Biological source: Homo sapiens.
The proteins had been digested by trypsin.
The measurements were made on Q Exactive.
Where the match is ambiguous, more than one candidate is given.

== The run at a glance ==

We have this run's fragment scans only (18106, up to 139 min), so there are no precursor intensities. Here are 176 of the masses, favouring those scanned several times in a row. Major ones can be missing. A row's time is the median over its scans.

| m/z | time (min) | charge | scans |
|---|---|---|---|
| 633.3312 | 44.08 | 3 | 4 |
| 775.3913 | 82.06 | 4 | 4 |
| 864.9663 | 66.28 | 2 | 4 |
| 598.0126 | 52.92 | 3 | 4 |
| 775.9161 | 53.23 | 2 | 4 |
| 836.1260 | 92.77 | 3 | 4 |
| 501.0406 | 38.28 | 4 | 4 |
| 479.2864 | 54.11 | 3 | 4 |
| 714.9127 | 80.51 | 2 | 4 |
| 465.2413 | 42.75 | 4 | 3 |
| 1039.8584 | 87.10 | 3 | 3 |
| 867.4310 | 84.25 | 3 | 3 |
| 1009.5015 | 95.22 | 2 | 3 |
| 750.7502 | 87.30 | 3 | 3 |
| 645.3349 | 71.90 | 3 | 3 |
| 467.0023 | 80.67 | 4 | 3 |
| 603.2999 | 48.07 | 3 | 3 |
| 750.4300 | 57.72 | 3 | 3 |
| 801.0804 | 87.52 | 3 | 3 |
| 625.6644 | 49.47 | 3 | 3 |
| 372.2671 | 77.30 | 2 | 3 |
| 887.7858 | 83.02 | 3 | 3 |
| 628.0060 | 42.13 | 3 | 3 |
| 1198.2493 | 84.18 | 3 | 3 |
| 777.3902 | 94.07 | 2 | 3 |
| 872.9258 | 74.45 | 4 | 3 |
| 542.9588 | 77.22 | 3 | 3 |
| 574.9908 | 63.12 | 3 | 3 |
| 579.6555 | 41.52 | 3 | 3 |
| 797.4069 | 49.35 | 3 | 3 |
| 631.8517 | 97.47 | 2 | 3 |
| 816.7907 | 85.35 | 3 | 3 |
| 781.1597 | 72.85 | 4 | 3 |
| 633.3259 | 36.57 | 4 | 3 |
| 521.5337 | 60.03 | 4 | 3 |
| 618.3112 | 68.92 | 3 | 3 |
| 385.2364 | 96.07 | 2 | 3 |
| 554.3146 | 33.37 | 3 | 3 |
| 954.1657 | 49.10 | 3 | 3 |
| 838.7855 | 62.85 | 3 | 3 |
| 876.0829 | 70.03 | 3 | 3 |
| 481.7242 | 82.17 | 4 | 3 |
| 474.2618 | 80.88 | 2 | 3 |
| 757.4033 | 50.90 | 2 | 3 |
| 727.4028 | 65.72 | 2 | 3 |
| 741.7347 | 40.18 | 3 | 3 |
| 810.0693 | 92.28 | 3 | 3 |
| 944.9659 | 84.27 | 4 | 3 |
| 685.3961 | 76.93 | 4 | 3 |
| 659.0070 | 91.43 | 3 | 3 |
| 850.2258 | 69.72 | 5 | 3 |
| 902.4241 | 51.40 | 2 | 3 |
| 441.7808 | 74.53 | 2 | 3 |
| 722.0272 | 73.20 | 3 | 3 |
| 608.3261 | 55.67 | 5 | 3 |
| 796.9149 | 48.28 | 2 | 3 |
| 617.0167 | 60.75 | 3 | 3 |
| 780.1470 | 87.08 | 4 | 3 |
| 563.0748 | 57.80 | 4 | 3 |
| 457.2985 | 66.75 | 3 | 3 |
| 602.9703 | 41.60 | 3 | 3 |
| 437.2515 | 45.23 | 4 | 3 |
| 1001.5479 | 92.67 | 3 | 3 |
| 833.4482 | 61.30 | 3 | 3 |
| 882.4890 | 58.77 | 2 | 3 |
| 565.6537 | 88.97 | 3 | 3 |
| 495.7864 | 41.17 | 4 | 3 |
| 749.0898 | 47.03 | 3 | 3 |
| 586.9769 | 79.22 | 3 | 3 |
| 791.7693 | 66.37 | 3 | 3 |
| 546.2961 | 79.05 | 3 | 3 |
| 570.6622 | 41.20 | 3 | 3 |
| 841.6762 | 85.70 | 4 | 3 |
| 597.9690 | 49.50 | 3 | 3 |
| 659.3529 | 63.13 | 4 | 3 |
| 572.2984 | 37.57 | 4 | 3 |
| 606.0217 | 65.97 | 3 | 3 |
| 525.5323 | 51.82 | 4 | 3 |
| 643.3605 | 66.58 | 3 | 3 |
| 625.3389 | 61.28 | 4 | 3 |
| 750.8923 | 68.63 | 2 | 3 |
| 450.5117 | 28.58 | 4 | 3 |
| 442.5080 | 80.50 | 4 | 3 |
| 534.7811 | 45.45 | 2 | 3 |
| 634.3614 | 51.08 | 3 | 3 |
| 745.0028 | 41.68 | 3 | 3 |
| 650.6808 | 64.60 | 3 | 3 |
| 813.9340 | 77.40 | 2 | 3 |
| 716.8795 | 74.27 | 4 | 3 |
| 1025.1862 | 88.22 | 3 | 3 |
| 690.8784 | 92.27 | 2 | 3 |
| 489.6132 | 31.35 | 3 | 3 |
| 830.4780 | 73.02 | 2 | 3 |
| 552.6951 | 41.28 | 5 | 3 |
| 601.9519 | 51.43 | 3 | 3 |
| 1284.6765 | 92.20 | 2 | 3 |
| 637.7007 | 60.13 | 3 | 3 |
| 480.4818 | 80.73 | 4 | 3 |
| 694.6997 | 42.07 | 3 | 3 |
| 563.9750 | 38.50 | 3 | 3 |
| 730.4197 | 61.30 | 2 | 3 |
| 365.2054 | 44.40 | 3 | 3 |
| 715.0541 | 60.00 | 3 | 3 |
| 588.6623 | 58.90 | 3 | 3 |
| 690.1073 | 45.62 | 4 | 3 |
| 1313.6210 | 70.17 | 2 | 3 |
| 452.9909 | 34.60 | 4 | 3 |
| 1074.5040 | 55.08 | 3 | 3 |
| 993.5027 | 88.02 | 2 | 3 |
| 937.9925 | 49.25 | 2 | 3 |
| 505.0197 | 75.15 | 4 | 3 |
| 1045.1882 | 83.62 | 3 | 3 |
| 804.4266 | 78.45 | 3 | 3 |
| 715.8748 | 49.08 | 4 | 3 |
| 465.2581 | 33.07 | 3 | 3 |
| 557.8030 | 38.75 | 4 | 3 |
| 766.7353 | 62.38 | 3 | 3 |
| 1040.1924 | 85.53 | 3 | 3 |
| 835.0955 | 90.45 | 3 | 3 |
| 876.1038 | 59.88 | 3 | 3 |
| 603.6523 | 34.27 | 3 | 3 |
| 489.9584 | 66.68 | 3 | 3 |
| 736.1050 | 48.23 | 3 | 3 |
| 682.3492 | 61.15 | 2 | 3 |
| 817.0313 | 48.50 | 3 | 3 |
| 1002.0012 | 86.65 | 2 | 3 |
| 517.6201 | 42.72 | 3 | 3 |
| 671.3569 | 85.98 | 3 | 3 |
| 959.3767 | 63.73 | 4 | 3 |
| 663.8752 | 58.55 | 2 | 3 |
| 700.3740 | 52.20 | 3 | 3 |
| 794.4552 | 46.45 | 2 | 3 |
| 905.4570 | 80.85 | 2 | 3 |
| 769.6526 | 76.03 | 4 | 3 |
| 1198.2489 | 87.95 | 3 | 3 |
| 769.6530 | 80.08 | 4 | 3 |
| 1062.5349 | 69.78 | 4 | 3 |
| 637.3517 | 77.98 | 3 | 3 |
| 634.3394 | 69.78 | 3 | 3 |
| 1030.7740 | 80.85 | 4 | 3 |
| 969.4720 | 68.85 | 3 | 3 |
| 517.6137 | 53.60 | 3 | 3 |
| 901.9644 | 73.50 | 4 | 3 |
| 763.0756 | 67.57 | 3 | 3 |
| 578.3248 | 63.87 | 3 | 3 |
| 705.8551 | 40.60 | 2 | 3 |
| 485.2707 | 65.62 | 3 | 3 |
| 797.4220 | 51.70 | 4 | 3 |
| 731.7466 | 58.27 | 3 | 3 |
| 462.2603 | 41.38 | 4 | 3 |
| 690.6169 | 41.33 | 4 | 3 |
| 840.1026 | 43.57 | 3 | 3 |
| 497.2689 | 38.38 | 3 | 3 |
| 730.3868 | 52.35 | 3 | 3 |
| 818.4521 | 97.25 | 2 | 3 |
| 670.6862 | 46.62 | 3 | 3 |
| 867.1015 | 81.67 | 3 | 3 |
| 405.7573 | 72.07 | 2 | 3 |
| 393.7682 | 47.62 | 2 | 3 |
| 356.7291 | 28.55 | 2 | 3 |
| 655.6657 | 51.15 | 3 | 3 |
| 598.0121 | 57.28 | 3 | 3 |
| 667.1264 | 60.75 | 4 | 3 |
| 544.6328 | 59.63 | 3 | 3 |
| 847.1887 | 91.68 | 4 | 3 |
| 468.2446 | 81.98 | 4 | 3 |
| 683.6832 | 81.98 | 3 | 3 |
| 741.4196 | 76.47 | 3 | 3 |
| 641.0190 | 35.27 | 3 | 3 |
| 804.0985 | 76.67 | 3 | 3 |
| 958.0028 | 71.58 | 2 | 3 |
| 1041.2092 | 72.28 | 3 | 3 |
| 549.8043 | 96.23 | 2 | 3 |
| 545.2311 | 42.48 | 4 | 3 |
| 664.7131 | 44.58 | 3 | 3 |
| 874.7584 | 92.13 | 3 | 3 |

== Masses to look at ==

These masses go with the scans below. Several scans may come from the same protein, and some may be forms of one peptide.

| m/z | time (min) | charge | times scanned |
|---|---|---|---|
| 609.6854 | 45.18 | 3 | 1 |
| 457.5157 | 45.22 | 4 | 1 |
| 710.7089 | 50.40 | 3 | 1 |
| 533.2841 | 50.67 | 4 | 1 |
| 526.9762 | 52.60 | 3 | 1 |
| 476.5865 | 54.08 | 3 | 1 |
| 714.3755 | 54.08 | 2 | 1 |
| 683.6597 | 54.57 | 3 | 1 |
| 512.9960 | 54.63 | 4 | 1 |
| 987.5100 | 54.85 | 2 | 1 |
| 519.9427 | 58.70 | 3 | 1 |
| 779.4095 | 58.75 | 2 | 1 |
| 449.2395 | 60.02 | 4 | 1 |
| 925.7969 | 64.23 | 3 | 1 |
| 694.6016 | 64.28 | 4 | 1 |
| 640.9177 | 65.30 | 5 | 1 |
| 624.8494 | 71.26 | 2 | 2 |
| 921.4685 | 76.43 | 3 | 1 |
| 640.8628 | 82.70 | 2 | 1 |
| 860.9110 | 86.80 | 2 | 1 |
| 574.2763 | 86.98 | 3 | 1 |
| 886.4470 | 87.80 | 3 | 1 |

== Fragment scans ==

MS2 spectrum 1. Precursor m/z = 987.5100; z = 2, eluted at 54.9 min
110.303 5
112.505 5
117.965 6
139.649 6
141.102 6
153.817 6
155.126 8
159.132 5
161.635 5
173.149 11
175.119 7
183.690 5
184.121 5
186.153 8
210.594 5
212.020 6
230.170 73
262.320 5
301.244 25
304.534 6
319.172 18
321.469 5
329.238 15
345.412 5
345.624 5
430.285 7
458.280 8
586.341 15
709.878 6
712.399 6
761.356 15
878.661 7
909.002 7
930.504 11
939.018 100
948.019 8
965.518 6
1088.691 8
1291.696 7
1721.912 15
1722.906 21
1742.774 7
Assignments: 175.119: y1, 319.172: y3, 329.238: b1, 458.280: b2, 586.341: b3, 761.356: y7-H3PO4, 709.878: y11-H3PO4++, 301.244: a1, 430.285: a2, 230.170: intact tag
Sequence: (tmt)-VEQATK(tmt)PS(ph)FESGR [75%]; or (tmt)-VEQAT(ph)K(tmt)PSFESGR [25%]
These differ only in where the modification sits.

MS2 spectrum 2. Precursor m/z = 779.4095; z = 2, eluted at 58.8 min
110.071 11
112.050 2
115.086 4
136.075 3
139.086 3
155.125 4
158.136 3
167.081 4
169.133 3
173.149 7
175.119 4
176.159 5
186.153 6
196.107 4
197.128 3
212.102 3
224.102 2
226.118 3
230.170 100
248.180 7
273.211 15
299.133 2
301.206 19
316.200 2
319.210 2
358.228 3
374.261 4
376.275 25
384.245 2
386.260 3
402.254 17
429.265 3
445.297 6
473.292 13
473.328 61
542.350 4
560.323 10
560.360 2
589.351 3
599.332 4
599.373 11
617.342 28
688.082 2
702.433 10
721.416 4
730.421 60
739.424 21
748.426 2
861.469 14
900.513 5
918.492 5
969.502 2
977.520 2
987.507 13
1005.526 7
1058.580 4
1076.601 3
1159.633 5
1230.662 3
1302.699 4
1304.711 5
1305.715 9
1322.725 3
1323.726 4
Assignments: 376.275: y1, 473.328: y2, 301.206: b1, 402.254: b2, 473.292: b3, 560.323: b4, 617.342: b5, 861.469: b7, 918.492: b8, 542.350: y3-H3PO4, 599.373: y4-H3PO4, 900.513: y7-H3PO4, 1058.580: y9-H3PO4, 1159.633: y10-H3PO4, 384.245: b2-H2O, 599.332: b5-H2O, 987.507: b9-H3PO4, 273.211: a1, 374.261: a2, 445.297: a3, 589.351: a5, 230.170: intact tag
Sequence: (tmt)-ATASGIMGS(ph)PK(tmt) [99%]

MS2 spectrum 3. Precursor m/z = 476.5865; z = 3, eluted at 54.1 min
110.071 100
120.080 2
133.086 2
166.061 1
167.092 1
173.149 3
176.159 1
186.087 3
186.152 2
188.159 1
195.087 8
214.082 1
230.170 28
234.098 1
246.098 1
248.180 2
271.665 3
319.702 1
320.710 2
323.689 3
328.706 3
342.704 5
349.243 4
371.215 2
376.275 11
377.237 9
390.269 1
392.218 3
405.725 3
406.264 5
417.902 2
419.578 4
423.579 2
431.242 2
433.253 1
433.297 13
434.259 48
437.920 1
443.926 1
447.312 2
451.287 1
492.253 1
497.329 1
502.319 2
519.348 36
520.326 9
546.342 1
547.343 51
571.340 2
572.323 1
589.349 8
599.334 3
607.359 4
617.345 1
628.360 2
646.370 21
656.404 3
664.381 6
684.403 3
Assignments: 376.275: y1, 433.297: y2, 520.326: y3, 377.237: b1, 434.259: b2, 547.343: b3, 684.403: b4, 342.704: b4++, 371.215: b5++, 502.319: y3-H2O, 589.349: y4-H3PO4, 646.370: y5-H3PO4, 323.689: y5-H3PO4++, 392.218: y6-H3PO4++, 405.725: b6-H3PO4++, 349.243: a1, 406.264: a2, 519.348: a3, 656.404: a4, 443.926: precursor-H3PO4+++, 167.092: int HG-CO, 195.087: int HG, 110.071: immonium H, 120.080: immonium F, 230.170: intact tag
Sequence: (tmt)-FGLHGS(ph)SGK(tmt) [98%]

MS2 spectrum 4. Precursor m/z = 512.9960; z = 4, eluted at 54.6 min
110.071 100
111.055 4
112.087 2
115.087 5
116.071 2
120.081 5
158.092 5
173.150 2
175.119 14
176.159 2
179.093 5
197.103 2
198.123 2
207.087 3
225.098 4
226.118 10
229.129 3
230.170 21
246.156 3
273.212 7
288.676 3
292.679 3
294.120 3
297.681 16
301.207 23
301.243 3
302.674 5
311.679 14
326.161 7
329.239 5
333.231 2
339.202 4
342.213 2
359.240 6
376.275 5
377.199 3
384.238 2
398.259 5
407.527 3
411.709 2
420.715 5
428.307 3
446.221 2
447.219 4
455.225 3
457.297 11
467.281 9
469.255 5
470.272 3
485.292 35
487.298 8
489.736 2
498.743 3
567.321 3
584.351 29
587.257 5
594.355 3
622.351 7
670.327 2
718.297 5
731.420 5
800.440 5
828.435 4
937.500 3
Assignments: 175.119: y1, 246.156: y2, 359.240: y3, 487.298: y4, 584.351: y5, 292.679: y5++, 731.420: y6, 301.207: b1, 398.259: b2, 485.292: b3, 622.351: b4, 311.679: b4++, 377.199: b5++, 420.715: b6++, 158.092: y1-NH3, 229.129: y2-NH3, 342.213: y3-NH3, 470.272: y4-NH3, 567.321: y5-NH3, 800.440: y7-H3PO4, 937.500: y8-H3PO4, 469.255: y8-H3PO4++, 467.281: b3-H2O, 302.674: b4-H2O++, 411.709: b6-H2O++, 455.225: b7-H2O++, 498.743: b8-H2O++, 273.212: a1, 457.297: a3, 594.355: a4, 197.103: int SH-CO, 198.123: int PQ-CO, 207.087: int SH-H2O, 225.098: int SH, 226.118: int PQ, 339.202: int PQL, 110.071: immonium H, 112.087: immonium R-NH3, 120.081: immonium F, 230.170: intact tag
Sequence: (tmt)-APSHMSSSHS(ph)FPQLAR [75%]; or (tmt)-APSHMSS(ph)SHSFPQLAR [10%]; or (tmt)-APSHMS(ph)SSHSFPQLAR [10%]
These differ only in where the modification sits.

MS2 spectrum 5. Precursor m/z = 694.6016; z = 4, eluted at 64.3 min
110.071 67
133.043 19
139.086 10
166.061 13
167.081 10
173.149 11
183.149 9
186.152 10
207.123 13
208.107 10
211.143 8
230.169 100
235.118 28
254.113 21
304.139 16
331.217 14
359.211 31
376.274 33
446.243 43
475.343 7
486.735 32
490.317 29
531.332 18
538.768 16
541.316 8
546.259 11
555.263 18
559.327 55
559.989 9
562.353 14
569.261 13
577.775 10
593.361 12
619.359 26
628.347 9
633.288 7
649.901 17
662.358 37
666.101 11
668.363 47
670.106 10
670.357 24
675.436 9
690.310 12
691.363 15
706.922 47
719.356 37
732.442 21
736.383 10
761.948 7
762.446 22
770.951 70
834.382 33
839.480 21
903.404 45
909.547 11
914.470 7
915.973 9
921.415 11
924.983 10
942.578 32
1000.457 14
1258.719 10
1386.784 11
Assignments: 376.274: y1, 490.317: y2, 619.359: y3, 732.442: y4, 942.578: y6, 593.361: y8++, 649.901: y9++, 706.922: y10++, 770.951: y11++, 839.480: y12++, 559.989: y12+++, 359.211: b1, 446.243: b2, 559.327: b3, 719.356: b4, 834.382: b5, 761.948: y11-H2O++, 541.316: b3-H2O, 903.404: b6-H3PO4, 1000.457: b7-H3PO4, 569.261: b8-H3PO4++, 633.288: b9-H3PO4++, 690.310: b10-H3PO4++, 331.217: a1, 531.332: a3, 691.363: a4, 670.106: precursor-H3PO4++++, 183.149: int PL-CO, 207.123: int PH-CO, 211.143: int PL, 235.118: int PH, 110.071: immonium H, 133.043: immonium C(cam), 230.169: intact tag, 670.357: precursor-H3PO4++++ isotope
Sequence: (tmt)-ESLC(cam)DS(ph)PHQNLSRPLLENK(tmt) [99%]

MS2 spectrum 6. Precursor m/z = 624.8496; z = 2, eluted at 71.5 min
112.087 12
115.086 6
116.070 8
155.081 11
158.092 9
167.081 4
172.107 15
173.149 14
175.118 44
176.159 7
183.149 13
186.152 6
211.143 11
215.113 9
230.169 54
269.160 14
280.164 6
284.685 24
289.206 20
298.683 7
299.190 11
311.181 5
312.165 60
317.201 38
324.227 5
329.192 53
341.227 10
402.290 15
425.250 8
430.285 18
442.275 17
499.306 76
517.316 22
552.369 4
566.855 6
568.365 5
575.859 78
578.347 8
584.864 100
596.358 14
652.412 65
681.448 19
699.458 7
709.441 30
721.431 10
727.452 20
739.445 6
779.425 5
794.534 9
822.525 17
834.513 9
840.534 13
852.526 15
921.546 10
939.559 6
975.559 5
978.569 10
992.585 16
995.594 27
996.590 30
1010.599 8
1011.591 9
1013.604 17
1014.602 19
Assignments: 175.118: y1, 329.192: y3, 442.275: y4, 652.412: y6, 317.201: b1, 430.285: b2, 158.092: y1-NH3, 215.113: y2-NH3, 311.181: y3-H2O, 312.165: y3-NH3, 425.250: y4-NH3, 721.431: y7-H3PO4, 834.513: y8-H3PO4, 499.306: b3-H3PO4, 596.358: b4-H3PO4, 709.441: b5-H3PO4, 822.525: b6-H3PO4, 289.206: a1, 402.290: a2, 575.859: precursor-H3PO4++, 155.081: int PG, 183.149: int PI-CO, 211.143: int PI, 324.227: int PIL, 112.087: immonium R-NH3, 230.169: intact tag
Sequence: (tmt)-SLS(ph)PILPGR [99%]

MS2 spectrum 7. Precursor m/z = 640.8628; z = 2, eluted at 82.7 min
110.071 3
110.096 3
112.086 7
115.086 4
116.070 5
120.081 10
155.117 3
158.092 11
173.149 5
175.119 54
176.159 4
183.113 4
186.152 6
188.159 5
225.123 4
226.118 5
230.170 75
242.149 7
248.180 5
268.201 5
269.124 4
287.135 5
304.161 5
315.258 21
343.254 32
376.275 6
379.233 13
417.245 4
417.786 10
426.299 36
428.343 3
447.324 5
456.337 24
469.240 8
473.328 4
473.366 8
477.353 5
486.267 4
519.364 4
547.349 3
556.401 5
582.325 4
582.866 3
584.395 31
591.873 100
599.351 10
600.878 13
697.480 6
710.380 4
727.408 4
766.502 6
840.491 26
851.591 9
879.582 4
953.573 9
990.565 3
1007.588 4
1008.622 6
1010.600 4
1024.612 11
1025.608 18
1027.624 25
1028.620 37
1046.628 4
Assignments: 175.119: y1, 304.161: y2, 417.245: y3, 343.254: b1, 456.337: b2, 584.395: b3, 697.480: b4, 158.092: y1-NH3, 287.135: y2-NH3, 486.267: y4-H3PO4, 599.351: y5-H3PO4, 727.408: y6-H3PO4, 840.491: y7-H3PO4, 766.502: b5-H3PO4, 879.582: b6-H3PO4, 1008.622: b7-H3PO4, 315.258: a1, 428.343: a2, 556.401: a3, 591.873: precursor-H3PO4++, 242.149: int LQ, 112.086: immonium R-NH3, 230.170: intact tag
Sequence: (tmt)-LLQLS(ph)LER [90%]; or (tmt)-LLQLS(ph)IER [5%]
The sequence fits with Ile and with Leu.

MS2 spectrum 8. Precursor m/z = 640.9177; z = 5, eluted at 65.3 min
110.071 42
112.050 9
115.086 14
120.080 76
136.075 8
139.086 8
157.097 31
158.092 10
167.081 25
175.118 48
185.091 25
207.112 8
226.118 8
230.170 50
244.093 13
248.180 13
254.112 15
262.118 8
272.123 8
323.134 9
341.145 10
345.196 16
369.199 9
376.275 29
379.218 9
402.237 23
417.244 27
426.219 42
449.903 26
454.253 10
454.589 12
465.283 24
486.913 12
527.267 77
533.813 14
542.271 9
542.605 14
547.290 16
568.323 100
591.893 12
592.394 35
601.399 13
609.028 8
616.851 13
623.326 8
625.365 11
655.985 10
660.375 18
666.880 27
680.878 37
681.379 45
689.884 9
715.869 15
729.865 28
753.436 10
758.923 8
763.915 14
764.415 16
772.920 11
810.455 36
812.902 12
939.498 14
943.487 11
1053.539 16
Assignments: 175.118: y1, 369.199: y3, 426.219: y4, 527.267: y5, 753.436: y7, 810.455: y8, 939.498: y9, 1053.539: y10, 345.196: b1, 547.290: b3, 660.375: b4, 465.283: b6++, 533.813: b7++, 729.865: b10++, 486.913: b10+++, 158.092: y1-NH3, 623.326: y6-NH3, 568.323: b8-H3PO4++, 616.851: b9-H3PO4++, 680.878: b10-H3PO4++, 772.920: b12-H3PO4++, 812.902: b12-H2O++, 157.097: int PS-CO, 167.081: int PS-H2O, 185.091: int PS, 226.118: int PQ, 244.093: int NE, 254.112: int SPS-H2O, 262.118: int FN, 272.123: int SPS, 110.071: immonium H, 120.080: immonium F, 230.170: intact tag, 681.379: b10-H3PO4++ isotope
Sequence: (tmt)-DTTLIRHS(ph)PQPSPSSSFNEGLLTGGHR [99%]

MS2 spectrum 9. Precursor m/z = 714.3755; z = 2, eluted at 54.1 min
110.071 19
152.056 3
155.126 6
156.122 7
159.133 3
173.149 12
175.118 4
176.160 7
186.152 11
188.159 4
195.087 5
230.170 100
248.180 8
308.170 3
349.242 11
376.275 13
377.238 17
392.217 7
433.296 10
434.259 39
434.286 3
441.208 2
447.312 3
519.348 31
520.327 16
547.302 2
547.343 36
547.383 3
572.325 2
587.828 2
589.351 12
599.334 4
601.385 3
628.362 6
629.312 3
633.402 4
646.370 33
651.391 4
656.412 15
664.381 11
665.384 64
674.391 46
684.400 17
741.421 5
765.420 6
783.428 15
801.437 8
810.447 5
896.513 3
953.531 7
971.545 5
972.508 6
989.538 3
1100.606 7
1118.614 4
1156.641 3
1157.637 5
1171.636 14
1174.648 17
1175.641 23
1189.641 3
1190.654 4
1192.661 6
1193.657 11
The same neutral mass as scan 3, in a different charge state and at about the same time. Recurring here: scan 3's b1, b2, b3, b4, y1, y2 and y3.
Assignments: 376.275: y1, 433.296: y2, 520.327: y3, 441.208: y6++, 377.238: b1, 434.259: b2, 547.343: b3, 684.400: b4, 741.421: b5, 589.351: y4-H3PO4, 646.370: y5-H3PO4, 783.428: y6-H3PO4, 392.217: y6-H3PO4++, 896.513: y7-H3PO4, 953.531: y8-H3PO4, 810.447: b6-H3PO4, 349.242: a1, 519.348: a3, 665.384: precursor-H3PO4++, 195.087: int HG, 308.170: int GLH, 110.071: immonium H, 230.170: intact tag
Sequence: (tmt)-FGLHGS(ph)SGK(tmt) [99%]

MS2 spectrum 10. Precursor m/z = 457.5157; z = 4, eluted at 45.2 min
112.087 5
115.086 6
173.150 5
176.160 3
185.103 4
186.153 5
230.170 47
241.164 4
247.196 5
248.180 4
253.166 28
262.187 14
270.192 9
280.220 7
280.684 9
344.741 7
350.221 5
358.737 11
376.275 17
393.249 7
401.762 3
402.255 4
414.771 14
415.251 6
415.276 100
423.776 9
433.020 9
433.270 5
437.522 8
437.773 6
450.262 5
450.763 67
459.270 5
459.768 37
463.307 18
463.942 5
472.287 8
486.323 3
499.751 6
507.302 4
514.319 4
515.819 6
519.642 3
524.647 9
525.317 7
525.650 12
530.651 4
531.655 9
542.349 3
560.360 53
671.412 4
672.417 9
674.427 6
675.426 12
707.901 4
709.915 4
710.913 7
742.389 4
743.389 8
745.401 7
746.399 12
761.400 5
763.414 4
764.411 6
Assignments: 376.275: y1, 463.307: y2, 560.360: y3, 280.684: y3++, 415.276: y5++, 358.737: b2++, 499.751: b4++, 542.349: y3-H2O, 350.221: b2-NH3++, 393.249: b3-H3PO4++, 450.763: b4-H3PO4++, 507.302: b5-H3PO4++, 433.020: precursor-H3PO4++++, 270.192: int IR, 112.087: immonium R-NH3, 230.170: intact tag, 433.270: precursor-H3PO4++++ isotope
Sequence: (tmt)-K(tmt)ES(ph)DIRPSK(tmt) [99%]

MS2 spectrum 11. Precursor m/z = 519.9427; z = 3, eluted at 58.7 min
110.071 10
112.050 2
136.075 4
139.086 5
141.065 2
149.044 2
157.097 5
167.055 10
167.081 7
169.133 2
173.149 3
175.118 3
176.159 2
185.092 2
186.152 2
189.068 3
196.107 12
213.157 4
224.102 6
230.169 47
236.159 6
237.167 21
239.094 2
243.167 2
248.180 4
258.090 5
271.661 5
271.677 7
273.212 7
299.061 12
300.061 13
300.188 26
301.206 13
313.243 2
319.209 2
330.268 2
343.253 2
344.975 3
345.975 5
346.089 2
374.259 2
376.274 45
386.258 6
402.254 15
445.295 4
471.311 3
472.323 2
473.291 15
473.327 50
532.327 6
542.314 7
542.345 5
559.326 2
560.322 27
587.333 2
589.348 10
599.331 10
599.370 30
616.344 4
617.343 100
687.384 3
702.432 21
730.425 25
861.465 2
The same neutral mass as scan 2, in a different charge state and at about the same time. Shared peaks include that scan's b1, b2, b3, b4, b5, b7, y1 and y2.
Assignments: 376.274: y1, 473.327: y2, 237.167: y2++, 301.206: b1, 402.254: b2, 473.291: b3, 560.322: b4, 617.343: b5, 730.425: b6, 861.465: b7, 542.345: y3-H3PO4, 271.677: y3-H3PO4++, 599.370: y4-H3PO4, 300.188: y4-H3PO4++, 542.314: b4-H2O, 599.331: b5-H2O, 273.212: a1, 374.259: a2, 445.295: a3, 532.327: a4, 589.348: a5, 702.432: a6, 189.068: int MG, 230.169: intact tag
Sequence: (tmt)-ATASGIMGS(ph)PK(tmt) [99%]

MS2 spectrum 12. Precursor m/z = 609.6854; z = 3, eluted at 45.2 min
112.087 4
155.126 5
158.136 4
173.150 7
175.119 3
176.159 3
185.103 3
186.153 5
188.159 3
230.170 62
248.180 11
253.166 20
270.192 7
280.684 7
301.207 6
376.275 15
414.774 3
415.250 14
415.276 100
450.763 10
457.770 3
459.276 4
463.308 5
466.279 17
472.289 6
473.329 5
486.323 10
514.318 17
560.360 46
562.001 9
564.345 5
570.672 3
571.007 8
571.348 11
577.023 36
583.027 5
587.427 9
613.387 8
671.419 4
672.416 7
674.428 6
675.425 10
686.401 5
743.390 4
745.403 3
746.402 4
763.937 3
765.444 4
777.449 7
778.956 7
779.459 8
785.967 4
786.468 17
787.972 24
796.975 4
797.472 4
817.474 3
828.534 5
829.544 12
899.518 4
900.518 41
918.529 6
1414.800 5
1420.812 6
The same neutral mass as scan 10, at another charge and at about the same time. Recurring here: that scan's y1, y2, y3, y3++ and y5++.
Assignments: 376.275: y1, 463.308: y2, 560.360: y3, 280.684: y3++, 829.544: y5, 415.276: y5++, 587.427: b1, 900.518: b4-H3PO4, 450.763: b4-H3PO4++, 577.023: precursor-H3PO4+++, 112.087: immonium R-NH3, 230.170: intact tag
Sequence: (tmt)-K(tmt)ES(ph)DIRPSK(tmt) [98%]

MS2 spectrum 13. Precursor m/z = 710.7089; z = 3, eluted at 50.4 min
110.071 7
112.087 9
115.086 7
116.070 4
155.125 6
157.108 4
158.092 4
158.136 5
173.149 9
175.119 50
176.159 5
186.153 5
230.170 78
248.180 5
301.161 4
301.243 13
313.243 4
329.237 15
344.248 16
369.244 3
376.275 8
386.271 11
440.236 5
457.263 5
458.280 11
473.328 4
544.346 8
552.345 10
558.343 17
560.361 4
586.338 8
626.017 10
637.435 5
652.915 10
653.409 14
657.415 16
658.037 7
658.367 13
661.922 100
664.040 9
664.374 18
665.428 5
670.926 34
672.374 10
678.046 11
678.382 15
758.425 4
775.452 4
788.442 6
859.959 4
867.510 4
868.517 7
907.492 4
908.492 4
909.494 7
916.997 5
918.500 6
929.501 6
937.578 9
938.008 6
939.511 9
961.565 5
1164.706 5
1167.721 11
Assignments: 175.119: y1, 329.237: b1, 458.280: b2, 586.338: b3, 758.425: b5, 558.343: b6++, 788.442: b10++, 157.108: y1-H2O, 158.092: y1-NH3, 457.263: y4-H3PO4, 301.243: a1, 678.046: precursor-H3PO4+++, 112.087: immonium R-NH3, 230.170: intact tag, 678.382: precursor-H3PO4+++ isotope
Sequence: (tmt)-VEQATK(tmt)PSFES(ph)GRR [95%]

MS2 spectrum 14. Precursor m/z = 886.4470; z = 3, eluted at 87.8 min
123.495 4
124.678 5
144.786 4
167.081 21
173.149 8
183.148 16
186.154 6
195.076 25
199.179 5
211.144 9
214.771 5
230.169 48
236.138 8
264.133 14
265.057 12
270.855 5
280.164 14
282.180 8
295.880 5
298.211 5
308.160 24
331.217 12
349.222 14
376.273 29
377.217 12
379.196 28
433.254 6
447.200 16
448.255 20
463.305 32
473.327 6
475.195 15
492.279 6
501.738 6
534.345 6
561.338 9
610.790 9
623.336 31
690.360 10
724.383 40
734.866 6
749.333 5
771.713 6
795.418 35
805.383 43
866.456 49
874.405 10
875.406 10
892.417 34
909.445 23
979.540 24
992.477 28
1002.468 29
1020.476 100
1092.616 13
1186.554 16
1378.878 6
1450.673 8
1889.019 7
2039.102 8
Assignments: 376.273: y1, 463.305: y2, 623.336: y3, 724.383: y4, 795.418: y5, 866.456: y6, 979.540: y7, 1092.616: y8, 331.217: b1, 690.360: b5, 805.383: b6, 892.417: b7, 1020.476: b8, 874.405: b7-H2O, 1002.468: b8-H2O, 1186.554: b10-H3PO4, 992.477: a8, 183.148: int PL-CO, 211.144: int PL, 265.057: int PS(ph), 282.180: int PLA, 298.211: int LAL, 475.195: int PS(ph)PL, 230.169: intact tag, 875.406: b7-H2O isotope
Sequence: (tmt)-TSGSQDSQPS(ph)PLALLAATC(cam)SK(tmt) [99%]

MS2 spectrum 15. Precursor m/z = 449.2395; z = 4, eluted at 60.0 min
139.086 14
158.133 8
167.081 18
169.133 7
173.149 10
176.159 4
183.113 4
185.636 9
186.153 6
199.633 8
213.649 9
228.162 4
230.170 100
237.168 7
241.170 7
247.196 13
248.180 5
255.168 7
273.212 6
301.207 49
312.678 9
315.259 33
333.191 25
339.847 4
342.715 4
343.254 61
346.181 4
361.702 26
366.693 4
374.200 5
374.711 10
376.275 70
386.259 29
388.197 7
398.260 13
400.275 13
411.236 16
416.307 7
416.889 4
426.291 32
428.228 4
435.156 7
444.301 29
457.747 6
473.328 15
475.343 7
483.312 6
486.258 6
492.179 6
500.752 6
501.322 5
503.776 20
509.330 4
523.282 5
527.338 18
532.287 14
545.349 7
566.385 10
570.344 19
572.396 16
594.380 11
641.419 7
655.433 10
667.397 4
Assignments: none made
Sequence: no peptide assigned

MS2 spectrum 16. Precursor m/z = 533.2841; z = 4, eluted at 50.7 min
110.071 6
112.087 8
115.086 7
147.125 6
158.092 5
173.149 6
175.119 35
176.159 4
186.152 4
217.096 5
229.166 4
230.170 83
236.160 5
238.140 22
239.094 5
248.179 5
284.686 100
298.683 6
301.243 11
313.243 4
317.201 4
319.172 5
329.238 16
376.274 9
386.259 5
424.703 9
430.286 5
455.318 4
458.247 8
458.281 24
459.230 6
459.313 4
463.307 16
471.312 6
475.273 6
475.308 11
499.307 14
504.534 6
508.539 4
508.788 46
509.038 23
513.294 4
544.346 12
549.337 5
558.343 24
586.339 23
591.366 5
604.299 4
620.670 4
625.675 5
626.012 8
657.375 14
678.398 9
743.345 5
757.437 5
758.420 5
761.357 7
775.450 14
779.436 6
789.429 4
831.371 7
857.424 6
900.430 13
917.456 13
Same neutral mass as scan 13, in a different charge state and at about the same time. A modification may sit on another residue here, which would move the fragments between the two sites. Recurring here: scan 13's b1, b2, b3, b5, b6++ and y1.
Assignments: 175.119: y1, 475.273: y4, 238.140: y4++, 329.238: b1, 458.281: b2, 586.339: b3, 657.375: b4, 758.420: b5, 558.343: b6++, 158.092: y1-NH3, 458.247: y4-NH3, 917.456: y8-H3PO4, 459.230: y8-H3PO4++, 549.337: b6-H2O++, 779.436: b10-H3PO4++, 301.243: a1, 430.286: a2, 508.788: precursor-H3PO4++++, 112.087: immonium R-NH3, 230.170: intact tag, 509.038: precursor-H3PO4++++ isotope
Sequence: (tmt)-VEQATK(tmt)PS(ph)FESGRR [99%]

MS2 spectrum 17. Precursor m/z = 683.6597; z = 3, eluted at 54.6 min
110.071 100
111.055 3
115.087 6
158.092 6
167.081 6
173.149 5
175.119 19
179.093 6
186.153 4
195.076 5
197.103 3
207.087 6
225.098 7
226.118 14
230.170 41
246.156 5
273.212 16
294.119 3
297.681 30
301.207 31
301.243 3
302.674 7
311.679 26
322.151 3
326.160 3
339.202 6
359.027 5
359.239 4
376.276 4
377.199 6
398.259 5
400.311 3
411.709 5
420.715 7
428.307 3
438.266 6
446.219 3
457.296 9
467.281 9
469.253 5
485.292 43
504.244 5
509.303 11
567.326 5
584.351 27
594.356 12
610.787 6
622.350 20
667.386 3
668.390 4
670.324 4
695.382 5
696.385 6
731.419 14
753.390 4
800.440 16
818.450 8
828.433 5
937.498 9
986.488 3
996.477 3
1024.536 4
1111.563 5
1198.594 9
Assignments: 175.119: y1, 246.156: y2, 359.239: y3, 584.351: y5, 731.419: y6, 301.207: b1, 398.259: b2, 485.292: b3, 622.350: b4, 311.679: b4++, 753.390: b5, 377.199: b5++, 420.715: b6++, 158.092: y1-NH3, 567.326: y5-NH3, 800.440: y7-H3PO4, 937.498: y8-H3PO4, 469.253: y8-H3PO4++, 1024.536: y9-H3PO4, 1111.563: y10-H3PO4, 1198.594: y11-H3PO4, 467.281: b3-H2O, 302.674: b4-H2O++, 411.709: b6-H2O++, 996.477: b8-H2O, 610.787: b10-H3PO4++, 273.212: a1, 457.296: a3, 594.356: a4, 197.103: int SH-CO, 207.087: int SH-H2O, 225.098: int SH, 226.118: int PQ, 322.151: int PSH, 339.202: int PQL, 110.071: immonium H, 230.170: intact tag
Sequence: (tmt)-APSHMSSSHS(ph)FPQLAR [95%]

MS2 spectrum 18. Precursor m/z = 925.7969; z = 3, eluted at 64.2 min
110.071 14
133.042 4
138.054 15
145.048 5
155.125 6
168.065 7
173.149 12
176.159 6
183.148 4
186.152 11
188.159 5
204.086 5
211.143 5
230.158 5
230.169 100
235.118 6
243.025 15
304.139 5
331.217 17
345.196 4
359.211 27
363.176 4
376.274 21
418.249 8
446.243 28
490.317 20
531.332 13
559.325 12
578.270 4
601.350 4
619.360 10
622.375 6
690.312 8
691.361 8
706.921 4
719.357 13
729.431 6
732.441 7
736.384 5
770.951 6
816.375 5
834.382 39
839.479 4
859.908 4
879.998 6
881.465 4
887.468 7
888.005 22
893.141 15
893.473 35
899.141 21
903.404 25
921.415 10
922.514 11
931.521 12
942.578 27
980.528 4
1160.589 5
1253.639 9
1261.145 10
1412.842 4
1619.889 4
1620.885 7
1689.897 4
Same neutral mass as scan 5, in a different charge state and at about the same time. Shared peaks include scan 5's y1, y2, y3, y4, y6, y10++, y11++ and y12++.
Assignments: 376.274: y1, 490.317: y2, 619.360: y3, 732.441: y4, 942.578: y6, 1412.842: y10, 706.921: y10++, 770.951: y11++, 839.479: y12++, 888.005: y13++, 359.211: b1, 446.243: b2, 559.325: b3, 719.357: b4, 834.382: b5, 601.350: y3-H2O, 922.514: y14-H3PO4++, 816.375: b5-H2O, 903.404: b6-H3PO4, 690.312: b10-H3PO4++, 331.217: a1, 418.249: a2, 531.332: a3, 691.361: a4, 893.141: precursor-H3PO4+++, 183.148: int PL-CO, 211.143: int PL, 235.118: int PH, 363.176: int PHQ, 110.071: immonium H, 133.042: immonium C(cam), 230.169: intact tag, 893.473: precursor-H3PO4+++ isotope
Sequence: (tmt)-ESLC(cam)DS(ph)PHQNLSRPLLENK(tmt) [90%]

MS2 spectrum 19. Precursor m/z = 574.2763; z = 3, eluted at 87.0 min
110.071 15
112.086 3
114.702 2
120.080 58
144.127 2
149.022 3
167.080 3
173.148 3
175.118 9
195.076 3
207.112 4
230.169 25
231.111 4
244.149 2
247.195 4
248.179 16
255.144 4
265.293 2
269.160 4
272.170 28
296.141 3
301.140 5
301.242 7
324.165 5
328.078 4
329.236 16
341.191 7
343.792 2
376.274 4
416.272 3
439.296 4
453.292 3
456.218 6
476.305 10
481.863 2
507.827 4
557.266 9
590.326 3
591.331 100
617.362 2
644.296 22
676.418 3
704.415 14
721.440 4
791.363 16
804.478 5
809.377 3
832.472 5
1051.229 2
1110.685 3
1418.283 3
Assignments: 175.118: y1, 272.170: y2, 329.236: b1, 476.305: b2, 591.331: b3, 704.415: b4, 832.472: b5, 255.144: y2-NH3, 341.191: y3-H3PO4, 456.218: y4-H3PO4, 557.266: y5-H3PO4, 644.296: y6-H3PO4, 791.363: y7-H3PO4, 301.242: a1, 676.418: a4, 804.478: a5, 112.086: immonium R-NH3, 120.080: immonium F, 230.169: intact tag
Sequence: (tmt)-VFDLQFSTDS(ph)PR [99%]

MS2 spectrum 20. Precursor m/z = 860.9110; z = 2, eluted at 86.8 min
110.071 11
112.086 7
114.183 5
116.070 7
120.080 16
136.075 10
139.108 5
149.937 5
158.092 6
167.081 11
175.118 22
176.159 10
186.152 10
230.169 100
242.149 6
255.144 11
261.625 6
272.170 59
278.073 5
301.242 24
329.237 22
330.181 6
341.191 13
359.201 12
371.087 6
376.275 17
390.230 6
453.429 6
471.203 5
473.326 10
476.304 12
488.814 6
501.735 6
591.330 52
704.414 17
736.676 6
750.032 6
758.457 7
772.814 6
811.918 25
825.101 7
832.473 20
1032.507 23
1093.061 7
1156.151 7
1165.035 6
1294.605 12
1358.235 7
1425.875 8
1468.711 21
The same neutral mass as scan 19, at another charge and at about the same time. The peaks in common include scan 19's b1, b2, b3, b4, b5, y1 and y2.
Assignments: 175.118: y1, 272.170: y2, 329.237: b1, 476.304: b2, 591.330: b3, 704.414: b4, 832.473: b5, 158.092: y1-NH3, 255.144: y2-NH3, 341.191: y3-H3PO4, 1032.507: y9-H3PO4, 1294.605: y11-H3PO4, 301.242: a1, 811.918: precursor-H3PO4++, 242.149: int LQ, 112.086: immonium R-NH3, 120.080: immonium F, 230.169: intact tag
Sequence: (tmt)-VFDLQFSTDS(ph)PR [50%]; or (tmt)-VFDLQFS(ph)TDSPR [30%]; or (tmt)-VFDLQFST(ph)DSPR [15%]
These differ only in where the modification sits.

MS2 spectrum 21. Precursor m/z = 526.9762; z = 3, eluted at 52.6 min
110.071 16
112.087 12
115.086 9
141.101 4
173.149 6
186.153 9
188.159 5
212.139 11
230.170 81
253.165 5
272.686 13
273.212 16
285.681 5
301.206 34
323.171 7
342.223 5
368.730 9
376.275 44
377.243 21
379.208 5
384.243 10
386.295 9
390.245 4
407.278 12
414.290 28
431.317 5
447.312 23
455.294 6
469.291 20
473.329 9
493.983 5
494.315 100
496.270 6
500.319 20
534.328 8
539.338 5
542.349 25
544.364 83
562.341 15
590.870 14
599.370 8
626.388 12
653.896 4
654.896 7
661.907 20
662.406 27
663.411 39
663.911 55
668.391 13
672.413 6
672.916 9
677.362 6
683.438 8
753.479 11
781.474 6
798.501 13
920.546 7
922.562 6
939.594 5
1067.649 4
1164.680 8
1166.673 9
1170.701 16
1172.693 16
Assignments: 376.275: y1, 447.312: y2, 544.364: y3, 272.686: y3++, 407.278: y5++, 301.206: b1, 414.290: b2, 542.349: b3, 599.370: b4, 683.438: y4-NH3, 342.223: y4-NH3++, 939.594: y7-H3PO4, 1067.649: y8-H3PO4, 534.328: y8-H3PO4++, 590.870: y9-H3PO4++, 668.391: b5-H3PO4, 781.474: b6-H3PO4, 469.291: b7-H3PO4++, 273.212: a1, 386.295: a2, 494.315: precursor-H3PO4+++, 112.087: immonium R-NH3, 230.170: intact tag
Sequence: (tmt)-AIQGS(ph)LRPAK(tmt) [99%]

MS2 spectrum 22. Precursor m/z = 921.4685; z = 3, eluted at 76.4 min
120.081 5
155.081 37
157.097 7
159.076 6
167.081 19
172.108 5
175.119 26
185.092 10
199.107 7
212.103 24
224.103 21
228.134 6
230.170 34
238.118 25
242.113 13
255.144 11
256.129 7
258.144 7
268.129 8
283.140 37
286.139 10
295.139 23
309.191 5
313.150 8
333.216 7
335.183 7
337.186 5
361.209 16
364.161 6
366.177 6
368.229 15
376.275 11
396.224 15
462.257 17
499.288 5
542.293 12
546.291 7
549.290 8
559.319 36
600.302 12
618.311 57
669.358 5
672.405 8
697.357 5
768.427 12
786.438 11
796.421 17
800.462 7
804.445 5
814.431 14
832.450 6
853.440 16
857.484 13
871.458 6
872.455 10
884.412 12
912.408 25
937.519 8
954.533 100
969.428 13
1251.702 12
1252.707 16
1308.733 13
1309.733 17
Assignments: 175.119: y1, 559.319: y5, 672.405: y6, 800.462: y8, 857.484: y9, 954.533: y10, 1251.702: y13, 1308.733: y14, 361.209: b1, 462.257: b2, 549.290: b3, 912.408: b6, 969.428: b7, 172.108: y3-H2O++, 542.293: y5-NH3, 618.311: b4-H3PO4, 814.431: b6-H3PO4, 871.458: b7-H3PO4, 333.216: a1, 884.412: a6, 155.081: int GP, 157.097: int VG, 159.076: int GT, 167.081: int PS-H2O, 185.092: int PS, 199.107: int PT, 212.103: int GPG, 224.103: int GPS-H2O, 238.118: int PGT-H2O, 242.113: int GPS, 256.129: int PGT, 268.129: int PTS-H2O, 283.140: int PGGA, 286.139: int PTS, 313.150: int GPGT, 396.224: int PGGAL, 230.170: intact tag, 872.455: b7-H3PO4 isotope, 1252.707: y13 isotope, 1309.733: y14 isotope
Sequence: (tmt)-MTSS(ph)PVGPGTASAGPSLPGGALPTSVR selected as M+1 [98%]

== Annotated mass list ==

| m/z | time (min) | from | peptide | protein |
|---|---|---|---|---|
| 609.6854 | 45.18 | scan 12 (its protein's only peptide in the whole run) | (tmt)-K(tmt)ES(ph)DIRPSK(tmt) | MICAL2 (rests on one peptide) |
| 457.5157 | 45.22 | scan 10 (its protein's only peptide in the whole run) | (tmt)-K(tmt)ES(ph)DIRPSK(tmt) | MICAL2 (rests on one peptide) |
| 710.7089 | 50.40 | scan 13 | (tmt)-VEQATK(tmt)PSFES(ph)GRR | RBMX |
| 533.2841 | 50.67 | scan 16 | (tmt)-VEQATK(tmt)PS(ph)FESGRR | RBMX |
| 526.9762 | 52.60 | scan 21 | (tmt)-AIQGS(ph)LRPAK(tmt) | AMOTL2 |
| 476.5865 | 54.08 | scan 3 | (tmt)-FGLHGS(ph)SGK(tmt) | EXOC1 |
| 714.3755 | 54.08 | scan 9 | (tmt)-FGLHGS(ph)SGK(tmt) | EXOC1 |
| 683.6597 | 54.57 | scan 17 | (tmt)-APSHMSSSHS(ph)FPQLAR | AMOTL2 |
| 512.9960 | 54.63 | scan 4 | (tmt)-APSHMSSSHS(ph)FPQLAR (site uncertain) | AMOTL2 |
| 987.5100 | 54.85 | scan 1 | (tmt)-VEQATK(tmt)PS(ph)FESGR (site uncertain) | RBMX |
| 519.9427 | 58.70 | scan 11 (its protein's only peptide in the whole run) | (tmt)-ATASGIMGS(ph)PK(tmt) | MCM10 (rests on one peptide) |
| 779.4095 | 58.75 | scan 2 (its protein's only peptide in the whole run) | (tmt)-ATASGIMGS(ph)PK(tmt) | MCM10 (rests on one peptide) |
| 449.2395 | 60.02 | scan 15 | no label | - |
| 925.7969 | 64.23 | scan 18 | (tmt)-ESLC(cam)DS(ph)PHQNLSRPLLENK(tmt) | U2SURP |
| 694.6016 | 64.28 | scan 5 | (tmt)-ESLC(cam)DS(ph)PHQNLSRPLLENK(tmt) | U2SURP |
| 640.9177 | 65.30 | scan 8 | (tmt)-DTTLIRHS(ph)PQPSPSSSFNEGLLTGGHR | AMOTL2 |
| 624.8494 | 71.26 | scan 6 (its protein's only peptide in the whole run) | (tmt)-SLS(ph)PILPGR | ARHGEF18 (rests on one peptide) |
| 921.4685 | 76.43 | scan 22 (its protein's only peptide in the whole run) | (tmt)-MTSS(ph)PVGPGTASAGPSLPGGALPTSVR selected as M+1 | NCOA6 (rests on one peptide) |
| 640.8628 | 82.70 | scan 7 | (tmt)-LLQLS(ph)LER | AMOTL2 (or a close relative) |
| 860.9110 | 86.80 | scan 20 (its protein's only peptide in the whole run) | (tmt)-VFDLQFSTDS(ph)PR (site uncertain) | NCAPH (rests on one peptide) |
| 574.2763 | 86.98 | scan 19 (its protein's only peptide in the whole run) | (tmt)-VFDLQFSTDS(ph)PR | NCAPH (rests on one peptide) |
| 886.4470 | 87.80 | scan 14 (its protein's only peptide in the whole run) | (tmt)-TSGSQDSQPS(ph)PLALLAATC(cam)SK(tmt) | SP4 (rests on one peptide) |

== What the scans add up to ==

- Scans 1, 13 and 16: 2 peptides of RNA-binding motif protein, X chromosome (RBMX, P38159). These scans cover residues 81-94 of its 391 residues.
- Scans 4, 7, 8, 17 and 21: 4 peptides of Angiomotin-like protein 2 (AMOTL2, Q9Y2J4). These scans cover residues 162-169, 174-189, 595-621 and 657-666 of its 779 residues. 1 of the peptides could also come from a close relative.